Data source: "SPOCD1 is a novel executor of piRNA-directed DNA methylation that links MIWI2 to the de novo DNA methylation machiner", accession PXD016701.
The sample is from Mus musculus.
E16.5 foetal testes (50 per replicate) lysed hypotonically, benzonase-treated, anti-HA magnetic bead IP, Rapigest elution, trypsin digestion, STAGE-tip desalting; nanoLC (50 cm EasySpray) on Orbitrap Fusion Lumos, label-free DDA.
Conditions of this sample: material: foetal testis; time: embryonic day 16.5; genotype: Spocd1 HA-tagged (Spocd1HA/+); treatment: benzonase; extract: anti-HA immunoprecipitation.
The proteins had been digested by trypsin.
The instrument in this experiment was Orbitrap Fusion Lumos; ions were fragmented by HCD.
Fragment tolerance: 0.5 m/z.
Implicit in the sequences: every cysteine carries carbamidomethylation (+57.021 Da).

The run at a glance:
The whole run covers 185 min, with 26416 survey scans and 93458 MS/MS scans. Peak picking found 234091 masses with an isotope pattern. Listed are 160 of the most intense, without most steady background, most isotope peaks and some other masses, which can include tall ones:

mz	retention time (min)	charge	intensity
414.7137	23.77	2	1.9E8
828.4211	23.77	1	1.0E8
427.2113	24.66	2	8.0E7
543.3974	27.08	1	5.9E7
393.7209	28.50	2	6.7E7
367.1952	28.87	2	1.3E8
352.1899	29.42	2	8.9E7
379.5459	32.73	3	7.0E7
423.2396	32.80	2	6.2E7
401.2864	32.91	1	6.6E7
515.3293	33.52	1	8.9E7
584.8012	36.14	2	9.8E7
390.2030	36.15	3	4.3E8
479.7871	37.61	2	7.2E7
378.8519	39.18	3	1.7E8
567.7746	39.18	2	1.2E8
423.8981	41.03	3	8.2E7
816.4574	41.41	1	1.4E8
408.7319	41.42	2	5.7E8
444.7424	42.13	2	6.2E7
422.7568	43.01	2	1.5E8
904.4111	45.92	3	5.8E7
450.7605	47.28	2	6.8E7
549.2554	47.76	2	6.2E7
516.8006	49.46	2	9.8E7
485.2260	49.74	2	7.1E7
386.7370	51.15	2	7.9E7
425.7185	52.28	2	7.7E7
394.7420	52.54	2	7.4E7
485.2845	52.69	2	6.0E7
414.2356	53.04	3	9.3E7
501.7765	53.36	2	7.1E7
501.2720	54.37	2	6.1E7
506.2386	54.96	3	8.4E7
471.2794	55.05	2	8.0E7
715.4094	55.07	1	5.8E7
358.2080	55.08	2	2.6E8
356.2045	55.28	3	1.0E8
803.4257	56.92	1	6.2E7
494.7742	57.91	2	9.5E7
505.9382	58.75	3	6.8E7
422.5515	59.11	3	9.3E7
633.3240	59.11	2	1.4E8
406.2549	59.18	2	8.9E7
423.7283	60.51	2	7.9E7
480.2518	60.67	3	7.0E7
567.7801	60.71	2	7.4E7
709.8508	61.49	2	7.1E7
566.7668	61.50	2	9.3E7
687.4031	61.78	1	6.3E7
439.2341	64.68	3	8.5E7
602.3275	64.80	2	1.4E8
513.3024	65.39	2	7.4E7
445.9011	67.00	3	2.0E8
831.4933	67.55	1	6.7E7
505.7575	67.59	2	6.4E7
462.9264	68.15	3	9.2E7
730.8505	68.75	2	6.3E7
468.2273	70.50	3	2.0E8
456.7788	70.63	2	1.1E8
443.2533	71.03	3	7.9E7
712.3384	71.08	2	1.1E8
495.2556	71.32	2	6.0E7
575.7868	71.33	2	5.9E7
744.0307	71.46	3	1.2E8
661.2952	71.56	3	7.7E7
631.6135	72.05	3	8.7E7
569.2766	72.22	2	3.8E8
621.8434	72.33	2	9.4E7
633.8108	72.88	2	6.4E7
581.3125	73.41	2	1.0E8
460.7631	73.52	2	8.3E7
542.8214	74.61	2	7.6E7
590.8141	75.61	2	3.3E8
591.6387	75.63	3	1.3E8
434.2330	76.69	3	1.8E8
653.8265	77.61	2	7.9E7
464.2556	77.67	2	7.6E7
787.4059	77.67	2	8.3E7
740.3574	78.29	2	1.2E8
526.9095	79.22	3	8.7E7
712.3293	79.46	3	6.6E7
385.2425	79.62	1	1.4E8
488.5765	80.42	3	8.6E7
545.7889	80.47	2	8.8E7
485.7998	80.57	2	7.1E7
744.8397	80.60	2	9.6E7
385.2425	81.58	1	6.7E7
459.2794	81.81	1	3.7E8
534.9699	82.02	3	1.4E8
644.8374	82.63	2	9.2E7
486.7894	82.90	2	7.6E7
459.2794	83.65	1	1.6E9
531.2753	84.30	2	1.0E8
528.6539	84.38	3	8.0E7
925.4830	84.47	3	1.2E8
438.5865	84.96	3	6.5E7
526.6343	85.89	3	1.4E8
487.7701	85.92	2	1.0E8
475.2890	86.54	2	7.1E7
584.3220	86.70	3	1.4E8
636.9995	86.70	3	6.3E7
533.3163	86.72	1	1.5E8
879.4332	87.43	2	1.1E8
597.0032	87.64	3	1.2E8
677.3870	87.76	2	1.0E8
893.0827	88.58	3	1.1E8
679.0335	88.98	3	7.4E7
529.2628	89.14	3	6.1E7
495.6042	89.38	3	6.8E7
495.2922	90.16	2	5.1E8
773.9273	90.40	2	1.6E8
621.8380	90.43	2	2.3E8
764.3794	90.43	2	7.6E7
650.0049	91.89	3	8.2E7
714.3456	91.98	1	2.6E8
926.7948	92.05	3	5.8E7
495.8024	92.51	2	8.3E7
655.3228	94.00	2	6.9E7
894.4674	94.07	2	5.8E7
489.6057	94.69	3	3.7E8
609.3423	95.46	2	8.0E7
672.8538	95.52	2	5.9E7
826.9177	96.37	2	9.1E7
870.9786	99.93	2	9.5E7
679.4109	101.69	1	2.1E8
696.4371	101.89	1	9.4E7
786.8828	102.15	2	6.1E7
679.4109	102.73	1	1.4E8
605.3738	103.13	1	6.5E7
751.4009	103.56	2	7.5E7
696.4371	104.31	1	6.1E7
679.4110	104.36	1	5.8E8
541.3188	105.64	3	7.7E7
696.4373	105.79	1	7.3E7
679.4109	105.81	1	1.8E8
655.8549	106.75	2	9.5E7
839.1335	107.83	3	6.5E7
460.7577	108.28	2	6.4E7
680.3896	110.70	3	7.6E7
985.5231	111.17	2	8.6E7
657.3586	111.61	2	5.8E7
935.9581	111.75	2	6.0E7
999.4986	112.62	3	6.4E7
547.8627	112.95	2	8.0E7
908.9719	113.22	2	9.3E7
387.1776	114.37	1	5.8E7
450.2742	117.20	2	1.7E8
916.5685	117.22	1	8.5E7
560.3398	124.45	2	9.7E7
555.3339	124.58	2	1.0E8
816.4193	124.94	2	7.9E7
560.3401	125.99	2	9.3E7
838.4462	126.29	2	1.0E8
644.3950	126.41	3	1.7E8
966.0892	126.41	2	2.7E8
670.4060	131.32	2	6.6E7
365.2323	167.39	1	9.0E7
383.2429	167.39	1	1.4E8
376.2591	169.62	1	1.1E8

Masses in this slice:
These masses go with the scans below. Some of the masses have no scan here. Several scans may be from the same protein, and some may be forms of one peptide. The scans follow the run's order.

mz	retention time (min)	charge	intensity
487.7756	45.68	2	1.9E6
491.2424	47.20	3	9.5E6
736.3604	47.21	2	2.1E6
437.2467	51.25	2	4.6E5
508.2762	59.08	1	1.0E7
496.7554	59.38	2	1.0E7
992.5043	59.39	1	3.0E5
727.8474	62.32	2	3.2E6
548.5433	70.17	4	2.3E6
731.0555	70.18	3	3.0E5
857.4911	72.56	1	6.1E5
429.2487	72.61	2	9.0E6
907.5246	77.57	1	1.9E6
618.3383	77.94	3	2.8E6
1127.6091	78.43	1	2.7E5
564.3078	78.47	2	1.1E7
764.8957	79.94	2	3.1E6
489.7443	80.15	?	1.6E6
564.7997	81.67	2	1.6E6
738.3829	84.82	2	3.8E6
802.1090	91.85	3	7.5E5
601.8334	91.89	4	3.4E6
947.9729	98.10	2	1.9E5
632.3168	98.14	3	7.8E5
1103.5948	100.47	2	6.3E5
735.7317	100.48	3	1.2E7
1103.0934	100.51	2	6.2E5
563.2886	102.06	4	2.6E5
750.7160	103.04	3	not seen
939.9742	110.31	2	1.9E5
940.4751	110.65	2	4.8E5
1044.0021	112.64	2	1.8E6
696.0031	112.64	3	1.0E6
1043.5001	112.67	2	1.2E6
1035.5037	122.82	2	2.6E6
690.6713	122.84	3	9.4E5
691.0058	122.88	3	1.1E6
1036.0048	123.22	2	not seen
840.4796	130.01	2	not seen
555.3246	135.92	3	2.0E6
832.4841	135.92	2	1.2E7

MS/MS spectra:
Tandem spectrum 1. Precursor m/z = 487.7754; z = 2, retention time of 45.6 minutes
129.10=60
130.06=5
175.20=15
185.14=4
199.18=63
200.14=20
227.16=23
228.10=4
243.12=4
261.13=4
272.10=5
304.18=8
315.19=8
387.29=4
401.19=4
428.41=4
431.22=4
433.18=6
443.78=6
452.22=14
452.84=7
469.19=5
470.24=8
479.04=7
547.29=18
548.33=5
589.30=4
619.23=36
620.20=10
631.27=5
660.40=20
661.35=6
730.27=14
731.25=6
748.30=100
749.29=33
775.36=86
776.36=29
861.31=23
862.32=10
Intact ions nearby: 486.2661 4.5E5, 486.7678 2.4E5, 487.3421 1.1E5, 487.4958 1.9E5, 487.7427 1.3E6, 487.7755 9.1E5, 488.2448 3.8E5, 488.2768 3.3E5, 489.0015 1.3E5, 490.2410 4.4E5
Marked peaks:
| m/z | ion |
|---|---|
| 175.20 | y1 +R |
| 387.29 | y3 +VI |
| 547.29 | y4 +C |
| 660.40 | y5 +I |
| 775.36 | y6 +D |
| 452.22 | y7++ +K |
| 200.14 | b2 +AK |
| 315.19 | b3 +D |
| 548.33 | y4 13C |
| 661.35 | y5 13C |
| 776.36 | y6 13C |
Peptide call: AKDICVIR
Reliability: very strong
From: SPOC domain-containing protein 1 (Spocd1, B1ASB6)

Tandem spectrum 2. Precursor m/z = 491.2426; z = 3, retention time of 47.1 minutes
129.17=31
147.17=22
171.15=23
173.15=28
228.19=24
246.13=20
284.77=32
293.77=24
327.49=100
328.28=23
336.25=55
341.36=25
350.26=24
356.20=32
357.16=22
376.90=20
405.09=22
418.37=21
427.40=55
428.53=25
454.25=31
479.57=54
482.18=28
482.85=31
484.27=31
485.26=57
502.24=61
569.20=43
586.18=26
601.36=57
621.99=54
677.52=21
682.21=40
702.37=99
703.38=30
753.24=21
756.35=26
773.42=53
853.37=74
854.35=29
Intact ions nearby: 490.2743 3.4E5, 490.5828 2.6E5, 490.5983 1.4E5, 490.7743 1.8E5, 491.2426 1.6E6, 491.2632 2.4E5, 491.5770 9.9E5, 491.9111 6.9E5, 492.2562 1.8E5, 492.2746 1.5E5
Marked peaks:
| m/z | ion |
|---|---|
| 147.17 | y1 +K |
| 246.13 | y2 +V |
| 502.24 | y4 +QQ |
| 601.36 | y5 +V |
| 702.37 | y6 +T |
| 773.42 | y7 +A |
| 586.18 | b4 |
| 293.77 | b4++ |
| 350.26 | b5++ +L |
| 129.17 | y1-H2O |
| 228.19 | y2-H2O |
| 356.20 | y3-H2O |
| 484.27 | y4-H2O |
| 756.35 | y7-NH3 |
| 682.21 | b5-NH3 |
| 753.24 | b6-NH3 |
| 703.38 | y6 13C |
Peptide call: QCHCLATVQQVK
Reliability: very strong
From: SPOC domain-containing protein 1 (Spocd1, B1ASB6)

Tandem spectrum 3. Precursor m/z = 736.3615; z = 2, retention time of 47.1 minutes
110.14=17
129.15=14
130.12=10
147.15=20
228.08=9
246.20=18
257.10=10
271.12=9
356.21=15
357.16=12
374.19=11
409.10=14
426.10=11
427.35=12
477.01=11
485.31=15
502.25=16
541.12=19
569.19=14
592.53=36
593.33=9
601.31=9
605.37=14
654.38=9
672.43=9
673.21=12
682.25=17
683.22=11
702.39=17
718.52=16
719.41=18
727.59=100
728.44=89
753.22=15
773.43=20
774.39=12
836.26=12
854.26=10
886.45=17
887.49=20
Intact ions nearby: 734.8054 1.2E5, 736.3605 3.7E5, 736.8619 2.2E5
The same neutral mass as scan 2, at another charge and at about the same time. Recurring here: scan 2's y1, y2, y4, y5, y6 and y7.
Marked peaks:
| m/z | ion |
|---|---|
| 147.15 | y1 +K |
| 246.20 | y2 +V |
| 374.19 | y3 +Q |
| 502.25 | y4 +Q |
| 601.31 | y5 +V |
| 702.39 | y6 +T |
| 773.43 | y7 +A |
| 886.45 | y8 +L |
| 592.53 | y10++ +HC |
| 672.43 | y11++ +C |
| 426.10 | b3 +QCH |
| 129.15 | y1-H2O |
| 228.08 | y2-H2O |
| 356.21 | y3-H2O |
| 271.12 | b2-H2O |
| 409.10 | b3-NH3 |
| 569.19 | b4-NH3 |
| 682.25 | b5-NH3 |
| 753.22 | b6-NH3 |
| 854.26 | b7-NH3 |
| 727.59 | parent-H2O++ |
| 110.14 | Imm-H |
| 774.39 | y7 13C |
Peptide call: QCHCLATVQQVK
Reliability: very strong
From: SPOC domain-containing protein 1 (Spocd1, B1ASB6)

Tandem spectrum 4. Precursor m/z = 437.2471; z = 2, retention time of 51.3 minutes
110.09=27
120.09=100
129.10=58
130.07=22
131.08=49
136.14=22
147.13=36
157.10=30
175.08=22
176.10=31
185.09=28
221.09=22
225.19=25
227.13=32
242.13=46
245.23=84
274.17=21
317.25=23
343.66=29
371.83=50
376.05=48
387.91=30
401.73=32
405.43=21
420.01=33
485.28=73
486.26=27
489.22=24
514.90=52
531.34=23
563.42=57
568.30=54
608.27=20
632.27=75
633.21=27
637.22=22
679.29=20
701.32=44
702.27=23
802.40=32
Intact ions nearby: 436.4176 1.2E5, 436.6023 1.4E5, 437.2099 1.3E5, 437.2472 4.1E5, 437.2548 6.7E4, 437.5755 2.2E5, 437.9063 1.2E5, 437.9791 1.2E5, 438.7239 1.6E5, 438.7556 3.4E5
Marked peaks:
| m/z | ion |
|---|---|
| 147.13 | y1 +K |
| 317.25 | y3 +GL |
| 485.28 | y5 +PA |
| 632.27 | y6 +M[+15.9949] |
| 242.13 | b2 +LQ |
| 486.26 | b4 +M[+15.9949]P |
| 129.10 | y1-H2O |
| 225.19 | b2-NH3 |
| 633.21 | y6 13C |
Peptide call: LQM[+15.9949]PAGLK
Reliability: very strong
From: SPOC domain-containing protein 1 (Spocd1, B1ASB6)

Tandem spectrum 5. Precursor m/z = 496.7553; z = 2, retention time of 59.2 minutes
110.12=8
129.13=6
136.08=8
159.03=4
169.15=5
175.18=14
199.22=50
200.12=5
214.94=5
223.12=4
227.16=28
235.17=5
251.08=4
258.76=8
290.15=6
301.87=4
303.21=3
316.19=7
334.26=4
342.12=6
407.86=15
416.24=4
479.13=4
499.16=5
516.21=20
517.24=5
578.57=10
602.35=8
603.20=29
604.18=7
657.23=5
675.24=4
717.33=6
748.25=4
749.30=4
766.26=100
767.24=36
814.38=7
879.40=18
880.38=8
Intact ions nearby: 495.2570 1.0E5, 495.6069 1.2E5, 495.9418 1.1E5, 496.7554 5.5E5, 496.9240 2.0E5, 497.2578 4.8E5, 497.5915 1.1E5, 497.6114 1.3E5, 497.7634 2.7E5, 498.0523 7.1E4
Marked peaks:
| m/z | ion |
|---|---|
| 175.18 | y1 +R |
| 290.15 | y2 +D |
| 516.21 | y4 +PE |
| 258.76 | y4++ |
| 603.20 | y5 +S |
| 766.26 | y6 +Y |
| 879.40 | y7 +L |
| 227.16 | b2 +IL |
| 499.16 | y4-NH3 |
| 748.25 | y6-H2O |
| 199.22 | a2 |
| 136.08 | Imm-Y |
| 517.24 | y4 13C |
| 604.18 | y5 13C |
| 767.24 | y6 13C |
| 880.38 | y7 13C |
Peptide call: ILYSPEDR
Reliability: very strong
From: SPOC domain-containing protein 1 (Spocd1, B1ASB6)

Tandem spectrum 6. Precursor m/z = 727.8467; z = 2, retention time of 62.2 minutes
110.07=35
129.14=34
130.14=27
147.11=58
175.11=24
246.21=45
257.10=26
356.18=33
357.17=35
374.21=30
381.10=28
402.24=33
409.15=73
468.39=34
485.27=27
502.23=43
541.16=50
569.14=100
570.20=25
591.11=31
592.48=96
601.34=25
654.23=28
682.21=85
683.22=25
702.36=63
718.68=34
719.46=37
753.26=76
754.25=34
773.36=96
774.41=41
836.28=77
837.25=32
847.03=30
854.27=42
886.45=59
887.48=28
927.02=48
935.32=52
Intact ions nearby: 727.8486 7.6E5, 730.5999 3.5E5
Relative to scan 2, the neutral mass is about 17.03 Da lighter. Shared peaks include that scan's y1, y2, y4, y5, y6 and y7. Shifted by that mass: scan 2's b4 to 569.14.
Marked peaks:
| m/z | ion |
|---|---|
| 147.11 | y1 +K |
| 246.21 | y2 +V |
| 374.21 | y3 +Q |
| 502.23 | y4 +Q |
| 601.34 | y5 +V |
| 702.36 | y6 +T |
| 773.36 | y7 +A |
| 886.45 | y8 +L |
| 592.48 | y10++ +HC |
| 409.15 | b3 +[-17.0265]-QCH |
| 569.14 | b4 +C |
| 682.21 | b5 +L |
| 753.26 | b6 +A |
| 854.27 | b7 +T |
| 129.14 | y1-H2O |
| 356.18 | y3-H2O |
| 485.27 | y4-NH3 |
| 836.28 | b7-H2O |
| 935.32 | b8-H2O |
| 381.10 | a3 |
| 654.23 | a5 |
| 541.16 | a4 or b9++ |
| 718.68 | parent-H2O++ |
| 110.07 | Imm-H |
| 570.20 | b4 13C |
| 683.22 | b5 13C |
| 754.25 | b6 13C |
| 774.41 | y7 13C |
| 837.25 | b7-H2O 13C |
| 887.48 | y8 13C |
Peptide call: [-17.0265]-QCHCLATVQQVK
Reliability: very strong
From: SPOC domain-containing protein 1 (Spocd1, B1ASB6)

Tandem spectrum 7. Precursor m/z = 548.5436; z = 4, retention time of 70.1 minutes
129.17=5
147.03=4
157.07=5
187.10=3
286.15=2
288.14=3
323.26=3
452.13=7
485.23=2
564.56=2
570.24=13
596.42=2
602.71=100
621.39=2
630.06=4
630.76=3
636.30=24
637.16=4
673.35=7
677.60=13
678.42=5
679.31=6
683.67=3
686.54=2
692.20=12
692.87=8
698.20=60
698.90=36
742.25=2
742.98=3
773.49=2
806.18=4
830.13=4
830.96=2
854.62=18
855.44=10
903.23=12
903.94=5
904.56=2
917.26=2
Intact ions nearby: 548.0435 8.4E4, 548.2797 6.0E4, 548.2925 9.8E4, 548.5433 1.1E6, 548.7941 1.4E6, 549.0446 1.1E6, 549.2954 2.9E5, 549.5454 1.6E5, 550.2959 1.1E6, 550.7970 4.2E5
Marked peaks:
| m/z | ion |
|---|---|
| 147.03 | y1 +K |
| 485.23 | y5 |
| 677.60 | y12++ |
| 806.18 | y14++ +KE |
| 854.62 | y15++ +P |
| 570.24 | y15+++ |
| 903.23 | y16++ +P |
| 602.71 | y16+++ |
| 636.30 | y17+++ +T |
| 698.20 | y19+++ +GE |
| 157.07 | b2 +VG |
| 286.15 | b3 +E |
| 692.20 | y19-H2O+++ or b7-NH3 |
Peptide call: VGETPPKEPQDRLQMPAGLK
Reliability: very strong
From: SPOC domain-containing protein 1 (Spocd1, B1ASB6)

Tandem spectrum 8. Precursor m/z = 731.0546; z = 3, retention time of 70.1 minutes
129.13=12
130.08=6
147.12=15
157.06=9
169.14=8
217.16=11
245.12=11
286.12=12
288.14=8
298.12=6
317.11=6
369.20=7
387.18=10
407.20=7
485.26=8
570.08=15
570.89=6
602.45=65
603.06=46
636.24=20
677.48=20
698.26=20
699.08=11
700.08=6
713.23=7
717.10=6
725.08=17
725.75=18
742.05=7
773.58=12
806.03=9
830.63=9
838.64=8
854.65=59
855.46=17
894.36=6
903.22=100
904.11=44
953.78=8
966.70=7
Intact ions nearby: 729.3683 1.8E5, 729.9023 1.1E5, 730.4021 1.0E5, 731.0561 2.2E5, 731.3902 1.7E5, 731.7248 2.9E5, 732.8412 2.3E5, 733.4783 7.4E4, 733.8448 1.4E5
Same neutral mass as scan 7, at another charge and at about the same time. Recurring here: scan 7's y5, y12++, y14++, y15++, y16++, y16+++, y17+++ and y19+++.
Marked peaks:
| m/z | ion |
|---|---|
| 147.12 | y1 +K |
| 317.11 | y3 +GL |
| 485.26 | y5 +PA |
| 677.48 | y12++ |
| 742.05 | y13++ +E |
| 806.03 | y14++ +K |
| 854.65 | y15++ +P |
| 903.22 | y16++ +P |
| 602.45 | y16+++ |
| 953.78 | y17++ +T |
| 636.24 | y17+++ |
| 698.26 | y19+++ +GE |
| 157.06 | b2 +VG |
| 286.12 | b3 +E |
| 387.18 | b4 +T |
| 966.70 | b18++ |
| 369.20 | b4-H2O |
| 129.13 | a2 or y1-H2O |
| 570.08 | y15+++ or b15+++ |
| 725.08 | parent-H2O+++ |
Peptide call: VGETPPKEPQDRLQMPAGLK
Reliability: very strong
From: SPOC domain-containing protein 1 (Spocd1, B1ASB6)

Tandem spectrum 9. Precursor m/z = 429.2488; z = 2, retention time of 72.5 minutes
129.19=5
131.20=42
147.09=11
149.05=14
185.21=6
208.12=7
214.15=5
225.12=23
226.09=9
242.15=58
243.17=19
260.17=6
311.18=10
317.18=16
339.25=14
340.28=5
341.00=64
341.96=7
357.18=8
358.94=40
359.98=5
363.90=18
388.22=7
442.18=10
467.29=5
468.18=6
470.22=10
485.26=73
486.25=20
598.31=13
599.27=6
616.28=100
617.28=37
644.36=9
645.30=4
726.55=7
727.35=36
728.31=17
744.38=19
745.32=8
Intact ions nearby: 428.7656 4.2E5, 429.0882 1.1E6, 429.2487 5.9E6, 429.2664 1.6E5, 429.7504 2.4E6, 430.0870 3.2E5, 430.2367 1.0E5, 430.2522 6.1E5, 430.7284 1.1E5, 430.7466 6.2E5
Against scan 4, the neutral mass is about 16.00 Da lighter. Shared peaks include scan 4's b2, y1, y3 and y5. Shifted by that mass: that scan's b4 to 470.22, y6 to 616.28.
Marked peaks:
| m/z | ion |
|---|---|
| 147.09 | y1 +K |
| 260.17 | y2 +L |
| 317.18 | y3 +G |
| 388.22 | y4 +A |
| 485.26 | y5 +P |
| 616.28 | y6 +M |
| 744.38 | y7 +Q |
| 242.15 | b2 +LQ |
| 470.22 | b4 +MP |
| 598.31 | b6 +AG |
| 129.19 | y1-H2O |
| 467.29 | y5-H2O |
| 468.18 | y5-NH3 |
| 727.35 | y7-NH3 |
| 225.12 | b2-NH3 |
| 214.15 | a2 |
| 442.18 | a4 |
| 486.25 | y5 13C |
| 617.28 | y6 13C |
| 728.31 | y7-NH3 13C |
| 745.32 | y7 13C |
Peptide call: LQMPAGLK
Reliability: very strong
From: SPOC domain-containing protein 1 (Spocd1, B1ASB6)

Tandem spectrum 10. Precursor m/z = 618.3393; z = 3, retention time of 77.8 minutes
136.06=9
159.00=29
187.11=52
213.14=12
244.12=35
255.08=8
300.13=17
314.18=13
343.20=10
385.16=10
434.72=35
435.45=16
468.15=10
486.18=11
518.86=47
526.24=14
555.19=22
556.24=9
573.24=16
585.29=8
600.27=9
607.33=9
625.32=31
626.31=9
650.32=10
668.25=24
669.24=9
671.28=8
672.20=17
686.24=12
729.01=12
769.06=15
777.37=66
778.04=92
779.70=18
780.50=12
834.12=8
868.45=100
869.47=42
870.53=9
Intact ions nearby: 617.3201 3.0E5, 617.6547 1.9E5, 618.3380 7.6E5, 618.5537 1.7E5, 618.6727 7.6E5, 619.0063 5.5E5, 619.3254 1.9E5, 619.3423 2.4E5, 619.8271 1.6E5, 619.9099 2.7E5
Marked peaks:
| m/z | ion |
|---|---|
| 244.12 | y2 +PK |
| 343.20 | y3 +V |
| 868.45 | y8 |
| 434.72 | y8++ |
| 671.28 | y13++ |
| 729.01 | y14++ +D |
| 777.37 | y15++ +P |
| 518.86 | y15+++ |
| 834.12 | y16++ +L |
| 187.11 | b2 +DA |
| 300.13 | b3 +L |
| 159.00 | a2 |
Peptide call: DALPDTATSIPVSNKVPK
Reliability: very strong
From: SPOC domain-containing protein 1 (Spocd1, B1ASB6)

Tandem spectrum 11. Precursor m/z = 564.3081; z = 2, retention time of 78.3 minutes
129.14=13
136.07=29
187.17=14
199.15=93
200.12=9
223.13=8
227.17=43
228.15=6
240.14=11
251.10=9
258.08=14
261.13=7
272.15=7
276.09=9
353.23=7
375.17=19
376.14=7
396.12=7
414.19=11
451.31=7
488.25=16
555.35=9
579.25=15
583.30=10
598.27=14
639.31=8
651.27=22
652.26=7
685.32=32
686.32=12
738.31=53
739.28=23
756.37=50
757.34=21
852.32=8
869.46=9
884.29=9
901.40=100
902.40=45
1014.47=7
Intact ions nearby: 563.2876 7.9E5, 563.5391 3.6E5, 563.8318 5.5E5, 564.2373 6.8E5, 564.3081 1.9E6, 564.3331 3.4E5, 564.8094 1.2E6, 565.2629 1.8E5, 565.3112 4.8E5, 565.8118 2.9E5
Marked peaks:
| m/z | ion |
|---|---|
| 261.13 | y2 +NK |
| 375.17 | y3 +N |
| 488.25 | y4 +L |
| 651.27 | y5 +Y |
| 738.31 | y6 +S |
| 901.40 | y7 +Y |
| 451.31 | y7++ |
| 1014.47 | y8 +L |
| 227.17 | b2 +LL |
| 129.14 | y1-H2O |
| 884.29 | y7-NH3 |
| 199.15 | a2 |
| 555.35 | parent-H2O++ |
| 136.07 | Imm-Y |
| 376.14 | y3 13C |
| 652.26 | y5 13C |
| 739.28 | y6 13C |
| 902.40 | y7 13C |
Peptide call: LLYSYLNNK
Reliability: very strong
From: SPOC domain-containing protein 1 (Spocd1, B1ASB6)

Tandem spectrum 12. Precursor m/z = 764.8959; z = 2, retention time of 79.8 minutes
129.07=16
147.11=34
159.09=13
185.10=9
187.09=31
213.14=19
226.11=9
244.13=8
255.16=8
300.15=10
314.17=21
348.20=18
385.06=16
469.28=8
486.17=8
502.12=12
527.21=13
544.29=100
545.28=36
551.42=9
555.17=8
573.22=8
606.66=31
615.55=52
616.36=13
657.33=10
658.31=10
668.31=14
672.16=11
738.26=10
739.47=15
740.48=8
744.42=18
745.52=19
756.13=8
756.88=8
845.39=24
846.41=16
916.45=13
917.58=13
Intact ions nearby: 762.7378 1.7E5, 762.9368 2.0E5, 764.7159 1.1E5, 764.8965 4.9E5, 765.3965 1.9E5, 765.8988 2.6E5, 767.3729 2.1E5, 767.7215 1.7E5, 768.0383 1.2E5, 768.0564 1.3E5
Compared with scan 10, the neutral mass is about 324.22 Da lighter. Recurring here: that scan's b2 and b3. Moved by the same mass, divided by the ion's charge: that scan's y8 to 544.29 (y5 here), y15++ to 615.55 (y12++ here), y16++ to 672.16 (y13++ here).
Marked peaks:
| m/z | ion |
|---|---|
| 147.11 | y1 +K |
| 348.20 | y3 +SN |
| 544.29 | y5 +PV |
| 657.33 | y6 +I |
| 744.42 | y7 +S |
| 845.39 | y8 +T |
| 916.45 | y9 +A |
| 615.55 | y12++ +PDT |
| 672.16 | y13++ +L |
| 187.09 | b2 +DA |
| 300.15 | b3 +L |
| 129.07 | y1-H2O |
| 244.13 | y2-NH3 |
| 527.21 | y5-NH3 |
| 159.09 | a2 |
| 756.13 | parent-H2O++ |
| 545.28 | y5 13C |
| 846.41 | y8 13C |
Peptide call: DALPDTATSIPVSNK
Reliability: very strong
From: SPOC domain-containing protein 1 (Spocd1, B1ASB6)

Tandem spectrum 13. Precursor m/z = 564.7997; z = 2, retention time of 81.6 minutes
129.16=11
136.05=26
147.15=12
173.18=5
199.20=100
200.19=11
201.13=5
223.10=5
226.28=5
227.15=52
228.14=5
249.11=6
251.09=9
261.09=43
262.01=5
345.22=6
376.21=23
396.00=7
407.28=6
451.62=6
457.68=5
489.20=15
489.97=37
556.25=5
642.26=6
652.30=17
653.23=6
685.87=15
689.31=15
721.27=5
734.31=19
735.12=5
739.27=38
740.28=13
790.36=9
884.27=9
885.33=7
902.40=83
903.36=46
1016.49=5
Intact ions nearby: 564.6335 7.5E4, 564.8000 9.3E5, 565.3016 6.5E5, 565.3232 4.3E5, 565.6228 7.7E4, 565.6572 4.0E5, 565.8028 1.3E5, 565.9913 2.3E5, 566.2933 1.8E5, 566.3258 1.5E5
Relative to scan 11, this peptide measures about 0.98 Da heavier. The peaks in common include that scan's b2, y2 and y7++.
Marked peaks:
| m/z | ion |
|---|---|
| 147.15 | y1 +K |
| 261.09 | y2 +N |
| 376.21 | y3 +N[+0.9840] |
| 489.20 | y4 +L |
| 652.30 | y5 +Y |
| 739.27 | y6 +S |
| 902.40 | y7 +Y |
| 451.62 | y7++ |
| 227.15 | b2 +LL |
| 129.16 | y1-H2O |
| 721.27 | y6-H2O |
| 199.20 | a2 |
| 136.05 | Imm-Y |
| 653.23 | y5 13C |
| 740.28 | y6 13C |
| 903.36 | y7 13C |
Peptide call: LLYSYLN[+0.9840]NK
Reliability: moderate
Also possible: LLYSYLNN[+0.9840]K (very weak)
The peaks do not settle the modification site.
From: SPOC domain-containing protein 1 (Spocd1, B1ASB6)

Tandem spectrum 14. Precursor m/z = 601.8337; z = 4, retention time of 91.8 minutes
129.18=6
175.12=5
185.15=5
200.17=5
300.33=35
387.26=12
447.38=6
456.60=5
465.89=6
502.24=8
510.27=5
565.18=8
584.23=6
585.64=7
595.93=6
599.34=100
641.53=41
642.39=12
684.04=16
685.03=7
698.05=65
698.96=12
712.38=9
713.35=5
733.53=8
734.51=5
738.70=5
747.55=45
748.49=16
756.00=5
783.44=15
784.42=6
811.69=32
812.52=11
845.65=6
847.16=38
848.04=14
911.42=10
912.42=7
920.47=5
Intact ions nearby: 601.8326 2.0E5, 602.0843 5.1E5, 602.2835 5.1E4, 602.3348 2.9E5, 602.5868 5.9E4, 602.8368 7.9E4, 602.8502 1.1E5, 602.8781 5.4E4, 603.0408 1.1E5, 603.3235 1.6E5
Marked peaks:
| m/z | ion |
|---|---|
| 175.12 | y1 +R |
| 387.26 | y3 +VI |
| 502.24 | y4 +D |
| 599.34 | y5 +P |
| 300.33 | y5++ |
| 783.44 | y7 +AL |
| 911.42 | y8 +Q |
| 641.53 | b12++ |
| 698.05 | b13++ +L |
| 747.55 | b14++ +V |
| 811.69 | b15++ +Q |
| 565.18 | y15+++ or b16+++ |
| 712.38 | y6 or b7 |
| 847.16 | y15++ or b16++ |
| 784.42 | y7 13C |
| 912.42 | y8 13C |
Peptide call: AKAQLISGHSCQLVQALPDVIR
Reliability: very strong
From: SPOC domain-containing protein 1 (Spocd1, B1ASB6)

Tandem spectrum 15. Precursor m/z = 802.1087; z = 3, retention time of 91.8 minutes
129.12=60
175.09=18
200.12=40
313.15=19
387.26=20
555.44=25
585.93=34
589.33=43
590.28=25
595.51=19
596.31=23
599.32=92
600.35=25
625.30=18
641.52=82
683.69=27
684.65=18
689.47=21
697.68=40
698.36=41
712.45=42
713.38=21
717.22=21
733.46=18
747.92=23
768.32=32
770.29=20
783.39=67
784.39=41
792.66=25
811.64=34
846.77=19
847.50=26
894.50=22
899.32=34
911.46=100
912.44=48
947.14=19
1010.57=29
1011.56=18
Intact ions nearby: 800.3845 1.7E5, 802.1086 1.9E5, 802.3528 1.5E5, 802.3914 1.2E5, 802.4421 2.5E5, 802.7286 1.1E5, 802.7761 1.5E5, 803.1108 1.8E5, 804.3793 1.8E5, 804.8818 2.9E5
The same neutral mass as scan 14, at another charge and at about the same time. Shared peaks include scan 14's b12++, b13++, b15++, y1, y3, y5, y7 and y8.
Marked peaks:
| m/z | ion |
|---|---|
| 175.09 | y1 +R |
| 387.26 | y3 +VI |
| 599.32 | y5 +PD |
| 783.39 | y7 +AL |
| 911.46 | y8 +Q |
| 1010.57 | y9 +V |
| 947.14 | y17++ |
| 200.12 | b2 +AK |
| 625.30 | b6 |
| 313.15 | b6++ |
| 641.52 | b12++ |
| 698.36 | b13++ +L |
| 811.64 | b15++ +VQ |
| 712.45 | y6 or b7 |
| 846.77 | y15++ or b16++ |
| 894.50 | y8-NH3 or b17-H2O++ |
| 600.35 | y5 13C |
| 784.39 | y7 13C |
| 912.44 | y8 13C |
| 1011.56 | y9 13C |
Peptide call: AKAQLISGHSCQLVQALPDVIR
Reliability: very strong
From: SPOC domain-containing protein 1 (Spocd1, B1ASB6)

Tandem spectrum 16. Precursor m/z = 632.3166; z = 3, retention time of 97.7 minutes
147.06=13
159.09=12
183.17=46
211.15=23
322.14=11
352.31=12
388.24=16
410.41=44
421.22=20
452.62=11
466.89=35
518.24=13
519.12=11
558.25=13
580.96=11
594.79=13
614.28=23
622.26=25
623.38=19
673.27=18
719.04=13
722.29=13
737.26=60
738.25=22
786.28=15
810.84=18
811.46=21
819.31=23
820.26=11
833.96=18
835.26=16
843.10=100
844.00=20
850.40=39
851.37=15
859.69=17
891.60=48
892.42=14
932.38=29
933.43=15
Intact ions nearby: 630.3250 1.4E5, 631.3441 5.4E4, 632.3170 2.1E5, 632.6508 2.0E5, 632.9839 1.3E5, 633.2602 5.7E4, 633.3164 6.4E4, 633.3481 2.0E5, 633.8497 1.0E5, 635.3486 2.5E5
Marked peaks:
| m/z | ion |
|---|---|
| 147.06 | y1 +K |
| 388.24 | y4 +GPS |
| 622.26 | y6 +SM[+15.9949] |
| 737.26 | y7 +D |
| 850.40 | y8 +L |
| 843.10 | y15++ |
| 891.60 | y16++ +P |
| 594.79 | y16+++ |
| 211.15 | b2 +LP |
| 932.38 | b8 |
| 466.89 | b8++ |
| 518.24 | y5-NH3 |
| 673.27 | y12-H2O++ |
| 833.96 | y15-H2O++ |
| 183.17 | a2 |
| 159.09 | Imm-W |
| 738.25 | y7 13C |
| 851.37 | y8 13C |
| 933.43 | b8 13C |
Peptide call: LPPSHVWDLLDSM[+15.9949]GPSK
Reliability: very strong
From: SPOC domain-containing protein 1 (Spocd1, B1ASB6)

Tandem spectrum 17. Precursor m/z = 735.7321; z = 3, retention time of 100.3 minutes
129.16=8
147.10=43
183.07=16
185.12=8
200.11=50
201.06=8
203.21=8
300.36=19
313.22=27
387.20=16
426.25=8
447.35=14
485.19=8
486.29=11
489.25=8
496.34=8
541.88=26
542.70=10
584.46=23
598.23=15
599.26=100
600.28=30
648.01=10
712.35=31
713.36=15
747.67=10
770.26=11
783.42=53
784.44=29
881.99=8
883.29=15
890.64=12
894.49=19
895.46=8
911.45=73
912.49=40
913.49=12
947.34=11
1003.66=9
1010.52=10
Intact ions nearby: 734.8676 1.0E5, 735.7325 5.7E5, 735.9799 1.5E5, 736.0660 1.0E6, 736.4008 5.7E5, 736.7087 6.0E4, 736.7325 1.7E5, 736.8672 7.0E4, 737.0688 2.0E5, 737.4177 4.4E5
Compared with scan 15, the neutral mass is about 199.13 Da lighter. Recurring here: scan 15's y3, y5, y7, y8, y9 and y17++. Moved by the same mass, divided by the ion's charge: scan 15's b6 to 426.25 (b4 here), b12++ to 541.88 (b10++ here).
Marked peaks:
| m/z | ion |
|---|---|
| 387.20 | y3 +VIR |
| 599.26 | y5 +PD |
| 300.36 | y5++ |
| 712.35 | y6 +L |
| 783.42 | y7 +A |
| 911.45 | y8 +Q |
| 1010.52 | y9 +V |
| 890.64 | y16++ |
| 947.34 | y17++ +I |
| 1003.66 | y18++ +L |
| 200.11 | b2 +AQ |
| 313.22 | b3 +L |
| 426.25 | b4 +I |
| 541.88 | b10++ |
| 598.23 | b11++ +L |
| 648.01 | b12++ +V |
| 747.67 | b14++ +QA |
| 894.49 | y8-NH3 |
| 183.07 | b2-NH3 |
| 600.28 | y5 13C |
| 713.36 | y6 13C |
| 784.44 | y7 13C |
| 895.46 | y8-NH3 13C |
| 912.49 | y8 13C |
Peptide call: AQLISGHSCQLVQALPDVIR
Reliability: very strong
From: SPOC domain-containing protein 1 (Spocd1, B1ASB6)

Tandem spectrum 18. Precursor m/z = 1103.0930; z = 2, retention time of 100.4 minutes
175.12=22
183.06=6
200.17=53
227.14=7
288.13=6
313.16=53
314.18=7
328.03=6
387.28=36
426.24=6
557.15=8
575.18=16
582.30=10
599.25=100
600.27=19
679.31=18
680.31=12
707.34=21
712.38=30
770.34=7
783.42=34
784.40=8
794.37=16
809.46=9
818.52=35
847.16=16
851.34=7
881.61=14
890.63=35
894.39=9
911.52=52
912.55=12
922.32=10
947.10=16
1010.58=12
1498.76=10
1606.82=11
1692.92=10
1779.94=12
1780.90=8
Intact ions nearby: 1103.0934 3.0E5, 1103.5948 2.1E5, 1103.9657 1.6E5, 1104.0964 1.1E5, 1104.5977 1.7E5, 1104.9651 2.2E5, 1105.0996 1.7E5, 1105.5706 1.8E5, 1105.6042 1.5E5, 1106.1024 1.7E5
Same neutral mass as scan 17, at another charge and at about the same time. The peaks in common include scan 17's y3, y5, y6, y7, y8, y9, y16++ and y17++.
Marked peaks:
| m/z | ion |
|---|---|
| 175.12 | y1 +R |
| 288.13 | y2 +I |
| 387.28 | y3 +V |
| 599.25 | y5 +PD |
| 712.38 | y6 +L |
| 783.42 | y7 +A |
| 911.52 | y8 +Q |
| 1010.58 | y9 +V |
| 1498.76 | y13 |
| 818.52 | y14++ +H |
| 1692.92 | y15 +G |
| 847.16 | y15++ |
| 1779.94 | y16 +S |
| 890.63 | y16++ |
| 947.10 | y17++ +I |
| 200.17 | b2 +AQ |
| 313.16 | b3 +L |
| 426.24 | b4 +I |
| 707.34 | b7 +SGH |
| 794.37 | b8 +S |
| 1606.82 | b15 |
| 582.30 | y5-NH3 |
| 894.39 | y8-NH3 |
| 809.46 | y14-H2O++ |
| 881.61 | y16-H2O++ |
| 183.06 | b2-NH3 |
| 679.31 | a7 |
| 600.27 | y5 13C |
| 784.40 | y7 13C |
| 912.55 | y8 13C |
| 1780.90 | y16 13C |
Peptide call: AQLISGHSCQLVQALPDVIR
Reliability: very strong
From: SPOC domain-containing protein 1 (Spocd1, B1ASB6)

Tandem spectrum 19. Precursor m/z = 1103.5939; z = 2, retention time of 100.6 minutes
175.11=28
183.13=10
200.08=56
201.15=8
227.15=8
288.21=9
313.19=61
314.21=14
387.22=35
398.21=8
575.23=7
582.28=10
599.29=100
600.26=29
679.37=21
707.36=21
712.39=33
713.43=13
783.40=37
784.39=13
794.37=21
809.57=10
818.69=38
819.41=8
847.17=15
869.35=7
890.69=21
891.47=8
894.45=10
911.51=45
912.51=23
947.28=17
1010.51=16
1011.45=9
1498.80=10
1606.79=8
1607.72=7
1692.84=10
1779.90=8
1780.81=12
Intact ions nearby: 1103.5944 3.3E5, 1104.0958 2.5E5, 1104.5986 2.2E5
Marked peaks:
| m/z | ion |
|---|---|
| 175.11 | y1 +R |
| 288.21 | y2 +I |
| 387.22 | y3 +V |
| 599.29 | y5 +PD |
| 712.39 | y6 +L |
| 783.40 | y7 +A |
| 911.51 | y8 +Q |
| 1010.51 | y9 +V |
| 1498.80 | y13 |
| 818.69 | y14++ +H |
| 1692.84 | y15 +G |
| 847.17 | y15++ |
| 1779.90 | y16 +S |
| 890.69 | y16++ |
| 947.28 | y17++ +I |
| 200.08 | b2 +AQ |
| 313.19 | b3 +L |
| 707.36 | b7 |
| 794.37 | b8 +S |
| 1606.79 | b15 |
| 582.28 | y5-NH3 |
| 894.45 | y8-NH3 |
| 809.57 | y14-H2O++ |
| 183.13 | b2-NH3 |
| 398.21 | a4 |
| 679.37 | a7 |
| 600.26 | y5 13C |
| 713.43 | y6 13C |
| 784.39 | y7 13C |
| 912.51 | y8 13C |
| 1011.45 | y9 13C |
| 1607.72 | b15 13C |
Peptide call: AQLISGHSCQLVQALPDVIR at M+1
Reliability: very strong
From: SPOC domain-containing protein 1 (Spocd1, B1ASB6)

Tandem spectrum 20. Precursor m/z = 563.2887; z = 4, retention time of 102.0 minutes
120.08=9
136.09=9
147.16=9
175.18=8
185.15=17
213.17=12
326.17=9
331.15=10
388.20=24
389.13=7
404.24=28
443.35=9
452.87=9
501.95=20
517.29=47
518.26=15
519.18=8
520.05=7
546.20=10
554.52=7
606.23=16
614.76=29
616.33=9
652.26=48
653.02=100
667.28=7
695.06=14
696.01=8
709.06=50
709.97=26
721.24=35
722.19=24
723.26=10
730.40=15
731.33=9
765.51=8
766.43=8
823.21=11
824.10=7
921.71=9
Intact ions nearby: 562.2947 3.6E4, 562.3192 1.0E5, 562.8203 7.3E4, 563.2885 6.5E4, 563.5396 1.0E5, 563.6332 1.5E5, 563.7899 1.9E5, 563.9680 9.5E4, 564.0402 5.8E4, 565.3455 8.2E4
Marked peaks:
| m/z | ion |
|---|---|
| 147.16 | y1 +K |
| 331.15 | y3 +PS |
| 388.20 | y4 +G |
| 606.23 | y6 +SM |
| 721.24 | y7 +D |
| 501.95 | b10++ |
| 652.26 | b12++ +WD |
| 709.06 | b13++ +L |
| 765.51 | b14++ +L |
| 823.21 | b15++ +D |
| 389.13 | y4 13C |
Peptide call: SAGRLPPSHVWDLLDSMGPSK
Reliability: very strong
From: SPOC domain-containing protein 1 (Spocd1, B1ASB6)

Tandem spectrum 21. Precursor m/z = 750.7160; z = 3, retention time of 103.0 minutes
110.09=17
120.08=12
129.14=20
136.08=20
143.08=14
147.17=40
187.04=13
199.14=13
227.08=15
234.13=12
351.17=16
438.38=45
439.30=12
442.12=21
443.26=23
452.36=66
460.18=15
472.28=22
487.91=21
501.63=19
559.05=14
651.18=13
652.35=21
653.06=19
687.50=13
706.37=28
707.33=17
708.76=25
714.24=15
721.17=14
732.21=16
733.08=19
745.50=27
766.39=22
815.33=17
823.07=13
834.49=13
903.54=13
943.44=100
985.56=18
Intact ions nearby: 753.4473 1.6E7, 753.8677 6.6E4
The same neutral mass as scan 20, at another charge. Recurring here: scan 20's b10++, b12++, b13++, b15++, y1 and y7.
Marked peaks:
| m/z | ion |
|---|---|
| 147.17 | y1 +K |
| 234.13 | y2 +S |
| 721.17 | y7 |
| 834.49 | y8 +L |
| 766.39 | b8 |
| 903.54 | b9 +H |
| 452.36 | b9++ |
| 501.63 | b10++ +V |
| 652.35 | b12++ +WD |
| 708.76 | b13++ +L |
| 823.07 | b15++ +LD |
| 129.14 | y1-H2O |
| 110.09 | Imm-H |
Peptide call: SAGRLPPSHVWDLLDSMGPSK
Reliability: very strong
From: SPOC domain-containing protein 1 (Spocd1, B1ASB6)

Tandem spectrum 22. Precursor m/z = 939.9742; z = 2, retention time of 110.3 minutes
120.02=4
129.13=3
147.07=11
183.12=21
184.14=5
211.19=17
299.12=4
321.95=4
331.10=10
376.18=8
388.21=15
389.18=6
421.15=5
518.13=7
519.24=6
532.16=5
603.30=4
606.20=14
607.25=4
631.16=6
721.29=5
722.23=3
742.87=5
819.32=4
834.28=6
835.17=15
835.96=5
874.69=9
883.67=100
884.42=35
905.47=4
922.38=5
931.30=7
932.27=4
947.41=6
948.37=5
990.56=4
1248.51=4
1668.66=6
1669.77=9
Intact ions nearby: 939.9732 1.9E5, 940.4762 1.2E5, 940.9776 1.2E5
Relative to scan 16, the neutral mass is about 15.99 Da lighter. Recurring here: that scan's b2, y1 and y4. Shifted by that mass, divided by the ion's charge: that scan's y6 to 606.20, y7 to 721.29, y8 to 834.28, y15++ to 835.17, y16++ to 883.67.
Marked peaks:
| m/z | ion |
|---|---|
| 147.07 | y1 +K |
| 331.10 | y3 +PS |
| 388.21 | y4 +G |
| 606.20 | y6 +SM |
| 721.29 | y7 +D |
| 834.28 | y8 +L |
| 947.41 | y9 +L |
| 1248.51 | y11 +WD |
| 742.87 | y13++ +HV |
| 1668.66 | y15 +PS |
| 835.17 | y15++ |
| 883.67 | y16++ +P |
| 211.19 | b2 +LP |
| 532.16 | b5 +PSH |
| 631.16 | b6 +V |
| 129.13 | y1-H2O |
| 874.69 | y16-H2O++ |
| 183.12 | a2 |
| 603.30 | a6 |
| 607.25 | y6 13C |
Peptide call: LPPSHVWDLLDSMGPSK
Reliability: very strong
From: SPOC domain-containing protein 1 (Spocd1, B1ASB6)

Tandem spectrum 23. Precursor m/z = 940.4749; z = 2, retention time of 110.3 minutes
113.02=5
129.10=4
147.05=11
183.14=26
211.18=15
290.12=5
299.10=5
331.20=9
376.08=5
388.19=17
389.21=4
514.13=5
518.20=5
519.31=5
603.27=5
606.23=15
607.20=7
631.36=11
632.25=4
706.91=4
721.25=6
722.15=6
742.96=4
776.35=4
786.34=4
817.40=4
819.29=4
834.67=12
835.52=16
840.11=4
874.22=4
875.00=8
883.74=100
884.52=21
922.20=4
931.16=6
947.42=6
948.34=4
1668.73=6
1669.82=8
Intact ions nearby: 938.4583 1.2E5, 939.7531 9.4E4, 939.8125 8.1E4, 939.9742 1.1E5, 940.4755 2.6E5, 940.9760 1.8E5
Marked peaks:
| m/z | ion |
|---|---|
| 147.05 | y1 +K |
| 331.20 | y3 +PS |
| 388.19 | y4 +G |
| 606.23 | y6 +SM |
| 721.25 | y7 +D |
| 947.42 | y9 +LL |
| 742.96 | y13++ |
| 786.34 | y14++ +S |
| 1668.73 | y15 +P |
| 834.67 | y15++ |
| 883.74 | y16++ +P |
| 211.18 | b2 +LP |
| 631.36 | b6 |
| 817.40 | b7 +W |
| 129.10 | y1-H2O |
| 290.12 | b3-H2O |
| 183.14 | a2 |
| 603.27 | a6 |
| 931.16 | parent-H2O++ |
| 389.21 | y4 13C |
| 607.20 | y6 13C |
| 632.25 | b6 13C |
| 948.34 | y9 13C |
Peptide call: LPPSHVWDLLDSMGPSK at M+1
Reliability: very strong
From: SPOC domain-containing protein 1 (Spocd1, B1ASB6)

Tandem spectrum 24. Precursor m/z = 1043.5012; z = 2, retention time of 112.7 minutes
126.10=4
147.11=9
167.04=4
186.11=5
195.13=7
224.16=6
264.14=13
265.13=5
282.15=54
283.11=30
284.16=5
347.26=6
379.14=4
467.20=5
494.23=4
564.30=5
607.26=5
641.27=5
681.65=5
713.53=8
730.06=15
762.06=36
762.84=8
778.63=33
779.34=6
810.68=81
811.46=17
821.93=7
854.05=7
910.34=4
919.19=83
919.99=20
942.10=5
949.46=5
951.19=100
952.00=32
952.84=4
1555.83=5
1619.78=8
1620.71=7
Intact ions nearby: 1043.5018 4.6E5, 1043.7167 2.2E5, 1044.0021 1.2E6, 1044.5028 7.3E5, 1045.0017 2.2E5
Marked peaks:
| m/z | ion |
|---|---|
| 147.11 | y1 +K |
| 347.26 | y3 +SI |
| 494.23 | y4 +F |
| 641.27 | y5 +M[+15.9949] |
| 713.53 | y12++ |
| 762.06 | y13++ +P |
| 1619.78 | y14 +P |
| 810.68 | y14++ |
| 854.05 | y15++ +S |
| 951.19 | y17++ +PP |
| 186.11 | b2 +NA |
| 467.20 | b5 +PPS |
| 564.30 | b6 +P |
| 942.10 | y17-H2O++ |
| 1620.71 | y14 13C |
Peptide call: NAPPSPPPWEGSLDM[+15.9949]FSIK
Reliability: very strong
From: SPOC domain-containing protein 1 (Spocd1, B1ASB6)

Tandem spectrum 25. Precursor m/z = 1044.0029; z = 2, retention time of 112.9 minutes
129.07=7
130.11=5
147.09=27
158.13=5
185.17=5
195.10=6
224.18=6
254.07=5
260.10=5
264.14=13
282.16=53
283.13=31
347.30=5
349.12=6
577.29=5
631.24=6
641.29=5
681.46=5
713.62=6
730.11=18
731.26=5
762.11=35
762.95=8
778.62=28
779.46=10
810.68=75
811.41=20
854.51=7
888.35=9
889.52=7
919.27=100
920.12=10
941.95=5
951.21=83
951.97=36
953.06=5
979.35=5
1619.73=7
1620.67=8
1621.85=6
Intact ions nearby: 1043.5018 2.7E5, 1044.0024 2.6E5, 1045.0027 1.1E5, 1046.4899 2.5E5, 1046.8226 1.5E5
Marked peaks:
| m/z | ion |
|---|---|
| 147.09 | y1 +K |
| 260.10 | y2 +I |
| 347.30 | y3 +S |
| 641.29 | y5 +M[+15.9949]F |
| 713.62 | y12++ |
| 762.11 | y13++ +P |
| 1619.73 | y14 +P |
| 810.68 | y14++ |
| 951.21 | y17++ +PPS |
| 129.07 | y1-H2O |
| 941.95 | y17-H2O++ |
| 158.13 | a2 |
| 1620.67 | y14 13C |
Peptide call: NAPPSPPPWEGSLDM[+15.9949]FSIK at M+1
Reliability: very strong
From: SPOC domain-containing protein 1 (Spocd1, B1ASB6)

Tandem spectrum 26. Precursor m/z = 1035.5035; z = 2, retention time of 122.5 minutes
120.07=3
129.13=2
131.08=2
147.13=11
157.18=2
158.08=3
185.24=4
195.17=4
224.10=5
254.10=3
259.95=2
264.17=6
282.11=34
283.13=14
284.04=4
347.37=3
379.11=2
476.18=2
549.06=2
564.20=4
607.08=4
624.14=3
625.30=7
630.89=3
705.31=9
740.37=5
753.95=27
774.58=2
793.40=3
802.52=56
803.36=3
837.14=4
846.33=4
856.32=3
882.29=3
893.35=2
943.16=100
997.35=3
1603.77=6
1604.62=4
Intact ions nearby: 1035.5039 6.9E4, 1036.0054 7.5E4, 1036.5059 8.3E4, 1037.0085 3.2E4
Compared with scan 24, this peptide measures about 16.00 Da lighter. Shared peaks include that scan's b6, y1 and y3. Moved by the same mass, divided by the ion's charge: scan 24's y5 to 625.30, y12++ to 705.31, y13++ to 753.95, y14 to 1603.77, y14++ to 802.52.
Marked peaks:
| m/z | ion |
|---|---|
| 147.13 | y1 +K |
| 347.37 | y3 +SI |
| 625.30 | y5 +MF |
| 997.35 | y9 |
| 705.31 | y12++ +PWE |
| 753.95 | y13++ +P |
| 1603.77 | y14 +P |
| 802.52 | y14++ |
| 943.16 | y17++ +PPS |
| 283.13 | b3 +NAP |
| 564.20 | b6 +PSP |
| 129.13 | y1-H2O |
| 476.18 | y4-H2O |
| 793.40 | y14-H2O++ |
| 158.08 | a2 |
| 120.07 | Imm-F |
| 1604.62 | y14 13C |
Peptide call: NAPPSPPPWEGSLDMFSIK
Reliability: very strong
From: SPOC domain-containing protein 1 (Spocd1, B1ASB6)

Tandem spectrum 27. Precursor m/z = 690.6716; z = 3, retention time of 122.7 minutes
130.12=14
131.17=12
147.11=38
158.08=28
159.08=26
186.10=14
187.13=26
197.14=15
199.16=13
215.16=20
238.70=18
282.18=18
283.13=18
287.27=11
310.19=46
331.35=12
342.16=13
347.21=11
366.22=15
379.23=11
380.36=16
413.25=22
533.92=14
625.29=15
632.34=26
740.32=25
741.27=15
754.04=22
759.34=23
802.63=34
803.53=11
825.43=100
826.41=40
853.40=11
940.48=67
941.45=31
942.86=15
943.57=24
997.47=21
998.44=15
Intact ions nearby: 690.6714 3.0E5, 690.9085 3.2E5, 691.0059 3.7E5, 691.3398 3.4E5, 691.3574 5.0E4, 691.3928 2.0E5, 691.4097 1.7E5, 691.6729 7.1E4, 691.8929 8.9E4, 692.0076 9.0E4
Same neutral mass as scan 26, at another charge and at about the same time. The peaks in common include that scan's y1, y3, y5, y9, y13++, y14++ and y17++.
Marked peaks:
| m/z | ion |
|---|---|
| 147.11 | y1 +K |
| 347.21 | y3 +SI |
| 625.29 | y5 +MF |
| 740.32 | y6 +D |
| 853.40 | y7 +L |
| 940.48 | y8 +S |
| 997.47 | y9 +G |
| 754.04 | y13++ |
| 802.63 | y14++ +P |
| 942.86 | y17++ +PPS |
| 186.10 | b2 +NA |
| 331.35 | b7++ |
| 130.12 | y1-NH3 |
| 158.08 | a2 |
| 159.08 | Imm-W |
| 741.27 | y6 13C |
| 941.45 | y8 13C |
| 998.44 | y9 13C |
Peptide call: NAPPSPPPWEGSLDMFSIK
Reliability: very strong
From: SPOC domain-containing protein 1 (Spocd1, B1ASB6)

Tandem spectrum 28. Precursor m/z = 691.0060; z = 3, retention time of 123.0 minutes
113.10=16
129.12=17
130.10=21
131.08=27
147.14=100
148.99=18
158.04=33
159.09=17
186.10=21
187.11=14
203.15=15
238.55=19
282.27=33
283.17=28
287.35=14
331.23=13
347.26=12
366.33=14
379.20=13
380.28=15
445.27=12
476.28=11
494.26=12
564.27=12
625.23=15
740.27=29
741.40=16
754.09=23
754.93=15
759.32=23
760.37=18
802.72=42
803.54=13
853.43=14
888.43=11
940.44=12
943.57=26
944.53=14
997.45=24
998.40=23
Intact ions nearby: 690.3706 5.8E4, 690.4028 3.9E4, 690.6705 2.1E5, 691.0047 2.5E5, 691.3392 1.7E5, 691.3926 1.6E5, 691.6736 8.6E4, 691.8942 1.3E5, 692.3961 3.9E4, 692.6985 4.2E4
Marked peaks:
| m/z | ion |
|---|---|
| 147.14 | y1 +K |
| 347.26 | y3 +SI |
| 494.26 | y4 +F |
| 625.23 | y5 +M |
| 740.27 | y6 +D |
| 853.43 | y7 +L |
| 940.44 | y8 +S |
| 997.45 | y9 +G |
| 754.09 | y13++ |
| 802.72 | y14++ +P |
| 186.10 | b2 +NA |
| 380.28 | b4 +PP |
| 564.27 | b6 +SP |
| 129.12 | y1-H2O |
| 130.10 | y1-NH3 |
| 476.28 | y4-H2O |
| 158.04 | a2 |
Peptide call: NAPPSPPPWEGSLDMFSIK at M+1
Reliability: very strong
From: SPOC domain-containing protein 1 (Spocd1, B1ASB6)

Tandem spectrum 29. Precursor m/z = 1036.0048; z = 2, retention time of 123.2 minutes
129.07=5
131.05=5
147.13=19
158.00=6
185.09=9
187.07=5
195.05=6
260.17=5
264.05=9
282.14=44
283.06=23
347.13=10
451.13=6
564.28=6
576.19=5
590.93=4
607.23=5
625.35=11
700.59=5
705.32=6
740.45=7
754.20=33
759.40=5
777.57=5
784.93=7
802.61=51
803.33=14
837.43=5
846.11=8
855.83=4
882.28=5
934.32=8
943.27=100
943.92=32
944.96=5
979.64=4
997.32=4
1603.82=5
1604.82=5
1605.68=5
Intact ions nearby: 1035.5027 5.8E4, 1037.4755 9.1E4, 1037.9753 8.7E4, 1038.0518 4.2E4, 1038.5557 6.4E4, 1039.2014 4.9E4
Marked peaks:
| m/z | ion |
|---|---|
| 147.13 | y1 +K |
| 260.17 | y2 +I |
| 347.13 | y3 +S |
| 625.35 | y5 +MF |
| 705.32 | y12++ |
| 754.20 | y13++ +P |
| 1603.82 | y14 +P |
| 802.61 | y14++ |
| 846.11 | y15++ +S |
| 943.27 | y17++ +PP |
| 564.28 | b6 |
| 129.07 | y1-H2O |
| 979.64 | y9-H2O |
| 158.00 | a2 |
| 1604.82 | y14 13C |
Peptide call: NAPPSPPPWEGSLDMFSIK at M+1
Reliability: very strong
From: SPOC domain-containing protein 1 (Spocd1, B1ASB6)

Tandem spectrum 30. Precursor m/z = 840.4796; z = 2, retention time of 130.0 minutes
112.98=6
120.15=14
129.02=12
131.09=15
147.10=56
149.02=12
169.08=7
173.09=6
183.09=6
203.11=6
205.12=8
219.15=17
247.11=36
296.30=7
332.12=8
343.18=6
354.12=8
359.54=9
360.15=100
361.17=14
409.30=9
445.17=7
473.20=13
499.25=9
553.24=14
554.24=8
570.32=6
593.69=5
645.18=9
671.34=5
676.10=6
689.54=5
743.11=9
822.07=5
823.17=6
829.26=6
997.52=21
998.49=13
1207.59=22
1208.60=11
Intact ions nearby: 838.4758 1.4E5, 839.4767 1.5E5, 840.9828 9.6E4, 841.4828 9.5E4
Marked peaks:
| m/z | ion |
|---|---|
| 343.18 | y3 +PAR |
| 553.24 | y5 +PL |
| 829.26 | y7 +FE |
| 997.52 | y9 +PA |
| 499.25 | y9++ |
| 1207.59 | y11 +PL |
| 247.11 | b2 +M[+15.9949]V |
| 360.15 | b3 +L |
| 473.20 | b4 +L |
| 570.32 | b5 +P |
| 219.15 | a2 |
| 332.12 | a3 |
| 445.17 | a4 |
| 120.15 | Imm-F |
| 361.17 | b3 13C |
| 1208.60 | y11 13C |
Peptide call: M[+15.9949]VLLPLPAFEPLPAR
Reliability: very strong
From: SPOC domain-containing protein 1 (Spocd1, B1ASB6)

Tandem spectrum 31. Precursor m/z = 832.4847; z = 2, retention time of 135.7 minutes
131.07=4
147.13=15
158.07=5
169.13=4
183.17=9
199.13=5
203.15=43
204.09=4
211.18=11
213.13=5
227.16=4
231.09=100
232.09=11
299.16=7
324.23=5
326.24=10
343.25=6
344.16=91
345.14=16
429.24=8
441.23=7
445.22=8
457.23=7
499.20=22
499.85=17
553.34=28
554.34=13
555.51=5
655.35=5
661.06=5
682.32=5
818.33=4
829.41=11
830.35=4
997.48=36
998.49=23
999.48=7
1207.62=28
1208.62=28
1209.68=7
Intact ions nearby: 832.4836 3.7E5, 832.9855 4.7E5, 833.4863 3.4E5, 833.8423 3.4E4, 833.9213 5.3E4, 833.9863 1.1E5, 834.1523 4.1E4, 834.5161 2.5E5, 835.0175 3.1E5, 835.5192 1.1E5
Compared with scan 30, this peptide measures about 15.99 Da lighter. Recurring here: scan 30's y3, y5, y7, y9, y9++ and y11. Moved by the same mass: scan 30's b2 to 231.09, b3 to 344.16, b4 to 457.23.
Marked peaks:
| m/z | ion |
|---|---|
| 343.25 | y3 +PAR |
| 553.34 | y5 +PL |
| 682.32 | y6 +E |
| 829.41 | y7 +F |
| 997.48 | y9 +PA |
| 499.20 | y9++ |
| 1207.62 | y11 +PL |
| 661.06 | y12++ +L |
| 231.09 | b2 +MV |
| 344.16 | b3 +L |
| 457.23 | b4 +L |
| 158.07 | y1-NH3 |
| 213.13 | b2-H2O |
| 326.24 | b3-H2O |
| 203.15 | a2 |
| 429.24 | a4 |
| 830.35 | y7 13C |
| 998.49 | y9 13C |
Peptide call: MVLLPLPAFEPLPAR
Reliability: very strong
From: SPOC domain-containing protein 1 (Spocd1, B1ASB6)

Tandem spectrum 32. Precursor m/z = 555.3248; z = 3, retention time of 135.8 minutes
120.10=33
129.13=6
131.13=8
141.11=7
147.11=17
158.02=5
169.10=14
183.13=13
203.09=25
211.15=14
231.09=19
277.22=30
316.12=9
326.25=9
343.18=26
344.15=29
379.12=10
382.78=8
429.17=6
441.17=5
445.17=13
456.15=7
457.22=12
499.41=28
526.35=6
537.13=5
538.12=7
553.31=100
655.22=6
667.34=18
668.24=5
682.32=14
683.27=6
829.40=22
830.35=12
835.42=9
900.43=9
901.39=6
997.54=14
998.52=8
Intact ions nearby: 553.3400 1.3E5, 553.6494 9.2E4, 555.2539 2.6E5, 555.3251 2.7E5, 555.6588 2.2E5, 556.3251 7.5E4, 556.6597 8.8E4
Same neutral mass as scan 31, in a different charge state and at about the same time. Recurring here: that scan's b3, b4, y3, y5, y6, y7, y9 and y9++.
Marked peaks:
| m/z | ion |
|---|---|
| 343.18 | y3 +PAR |
| 456.15 | y4 +L |
| 553.31 | y5 +P |
| 277.22 | y5++ |
| 682.32 | y6 +E |
| 829.40 | y7 +F |
| 900.43 | y8 +A |
| 997.54 | y9 +P |
| 499.41 | y9++ |
| 231.09 | b2 +MV |
| 344.15 | b3 +L |
| 457.22 | b4 +L |
| 667.34 | b6 +PL |
| 382.78 | b7++ +P |
| 835.42 | b8 +A |
| 158.02 | y1-NH3 |
| 203.09 | a2 |
| 316.12 | a3 |
| 429.17 | a4 |
| 526.35 | a5 |
| 120.10 | Imm-F |
| 668.24 | b6 13C |
| 683.27 | y6 13C |
| 830.35 | y7 13C |
| 901.39 | y8 13C |
| 998.52 | y9 13C |
Peptide call: MVLLPLPAFEPLPAR
Reliability: very strong
From: SPOC domain-containing protein 1 (Spocd1, B1ASB6)

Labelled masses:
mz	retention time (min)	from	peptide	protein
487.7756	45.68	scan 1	AKDICVIR	Spocd1
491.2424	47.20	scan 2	QCHCLATVQQVK	Spocd1
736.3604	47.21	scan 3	QCHCLATVQQVK	Spocd1
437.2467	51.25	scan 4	LQM[+15.9949]PAGLK	Spocd1
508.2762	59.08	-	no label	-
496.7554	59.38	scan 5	ILYSPEDR	Spocd1
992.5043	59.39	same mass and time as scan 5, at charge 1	ILYSPEDR	Spocd1
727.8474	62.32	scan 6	[-17.0265]-QCHCLATVQQVK	Spocd1
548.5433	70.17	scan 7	VGETPPKEPQDRLQMPAGLK	Spocd1
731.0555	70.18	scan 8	VGETPPKEPQDRLQMPAGLK	Spocd1
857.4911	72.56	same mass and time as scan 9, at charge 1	LQMPAGLK	Spocd1
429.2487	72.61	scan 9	LQMPAGLK	Spocd1
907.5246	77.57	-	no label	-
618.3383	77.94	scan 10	DALPDTATSIPVSNKVPK	Spocd1
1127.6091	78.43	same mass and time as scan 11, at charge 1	LLYSYLNNK	Spocd1
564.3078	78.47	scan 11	LLYSYLNNK	Spocd1
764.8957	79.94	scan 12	DALPDTATSIPVSNK	Spocd1
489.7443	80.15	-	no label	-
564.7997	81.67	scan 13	LLYSYLN[+0.9840]NK (site uncertain)	Spocd1
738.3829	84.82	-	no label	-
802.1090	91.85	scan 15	AKAQLISGHSCQLVQALPDVIR	Spocd1
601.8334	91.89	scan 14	AKAQLISGHSCQLVQALPDVIR	Spocd1
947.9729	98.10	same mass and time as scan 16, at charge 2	LPPSHVWDLLDSM[+15.9949]GPSK	Spocd1
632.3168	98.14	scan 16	LPPSHVWDLLDSM[+15.9949]GPSK	Spocd1
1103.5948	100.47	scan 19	AQLISGHSCQLVQALPDVIR at M+1	Spocd1
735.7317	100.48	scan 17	AQLISGHSCQLVQALPDVIR	Spocd1
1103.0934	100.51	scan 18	AQLISGHSCQLVQALPDVIR	Spocd1
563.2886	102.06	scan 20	SAGRLPPSHVWDLLDSMGPSK	Spocd1
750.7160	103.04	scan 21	SAGRLPPSHVWDLLDSMGPSK	Spocd1
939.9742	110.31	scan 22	LPPSHVWDLLDSMGPSK	Spocd1
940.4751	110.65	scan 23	LPPSHVWDLLDSMGPSK at M+1	Spocd1
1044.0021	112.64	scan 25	NAPPSPPPWEGSLDM[+15.9949]FSIK at M+1	Spocd1
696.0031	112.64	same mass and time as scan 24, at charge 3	NAPPSPPPWEGSLDM[+15.9949]FSIK	Spocd1
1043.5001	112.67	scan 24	NAPPSPPPWEGSLDM[+15.9949]FSIK	Spocd1
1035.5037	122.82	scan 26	NAPPSPPPWEGSLDMFSIK	Spocd1
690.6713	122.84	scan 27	NAPPSPPPWEGSLDMFSIK	Spocd1
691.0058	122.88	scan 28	NAPPSPPPWEGSLDMFSIK at M+1	Spocd1
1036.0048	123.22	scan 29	NAPPSPPPWEGSLDMFSIK at M+1	Spocd1
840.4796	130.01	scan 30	M[+15.9949]VLLPLPAFEPLPAR	Spocd1
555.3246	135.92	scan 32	MVLLPLPAFEPLPAR	Spocd1
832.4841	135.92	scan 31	MVLLPLPAFEPLPAR	Spocd1

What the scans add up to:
- Scans 1, 2, 3, 4, 5, 6, 7, 8, 9, 10, 11, 12, 13, 14, 15, 16, 17, 18, 19, 20, 21, 22, 23, 24, 25, 26, 27, 28, 29, 30, 31 and 32: 14 peptides of SPOC domain-containing protein 1 (Spocd1, B1ASB6). These scans cover residues 660-698, 702-752, 766-801, 826-843 and 854-861 of its 1015 residues.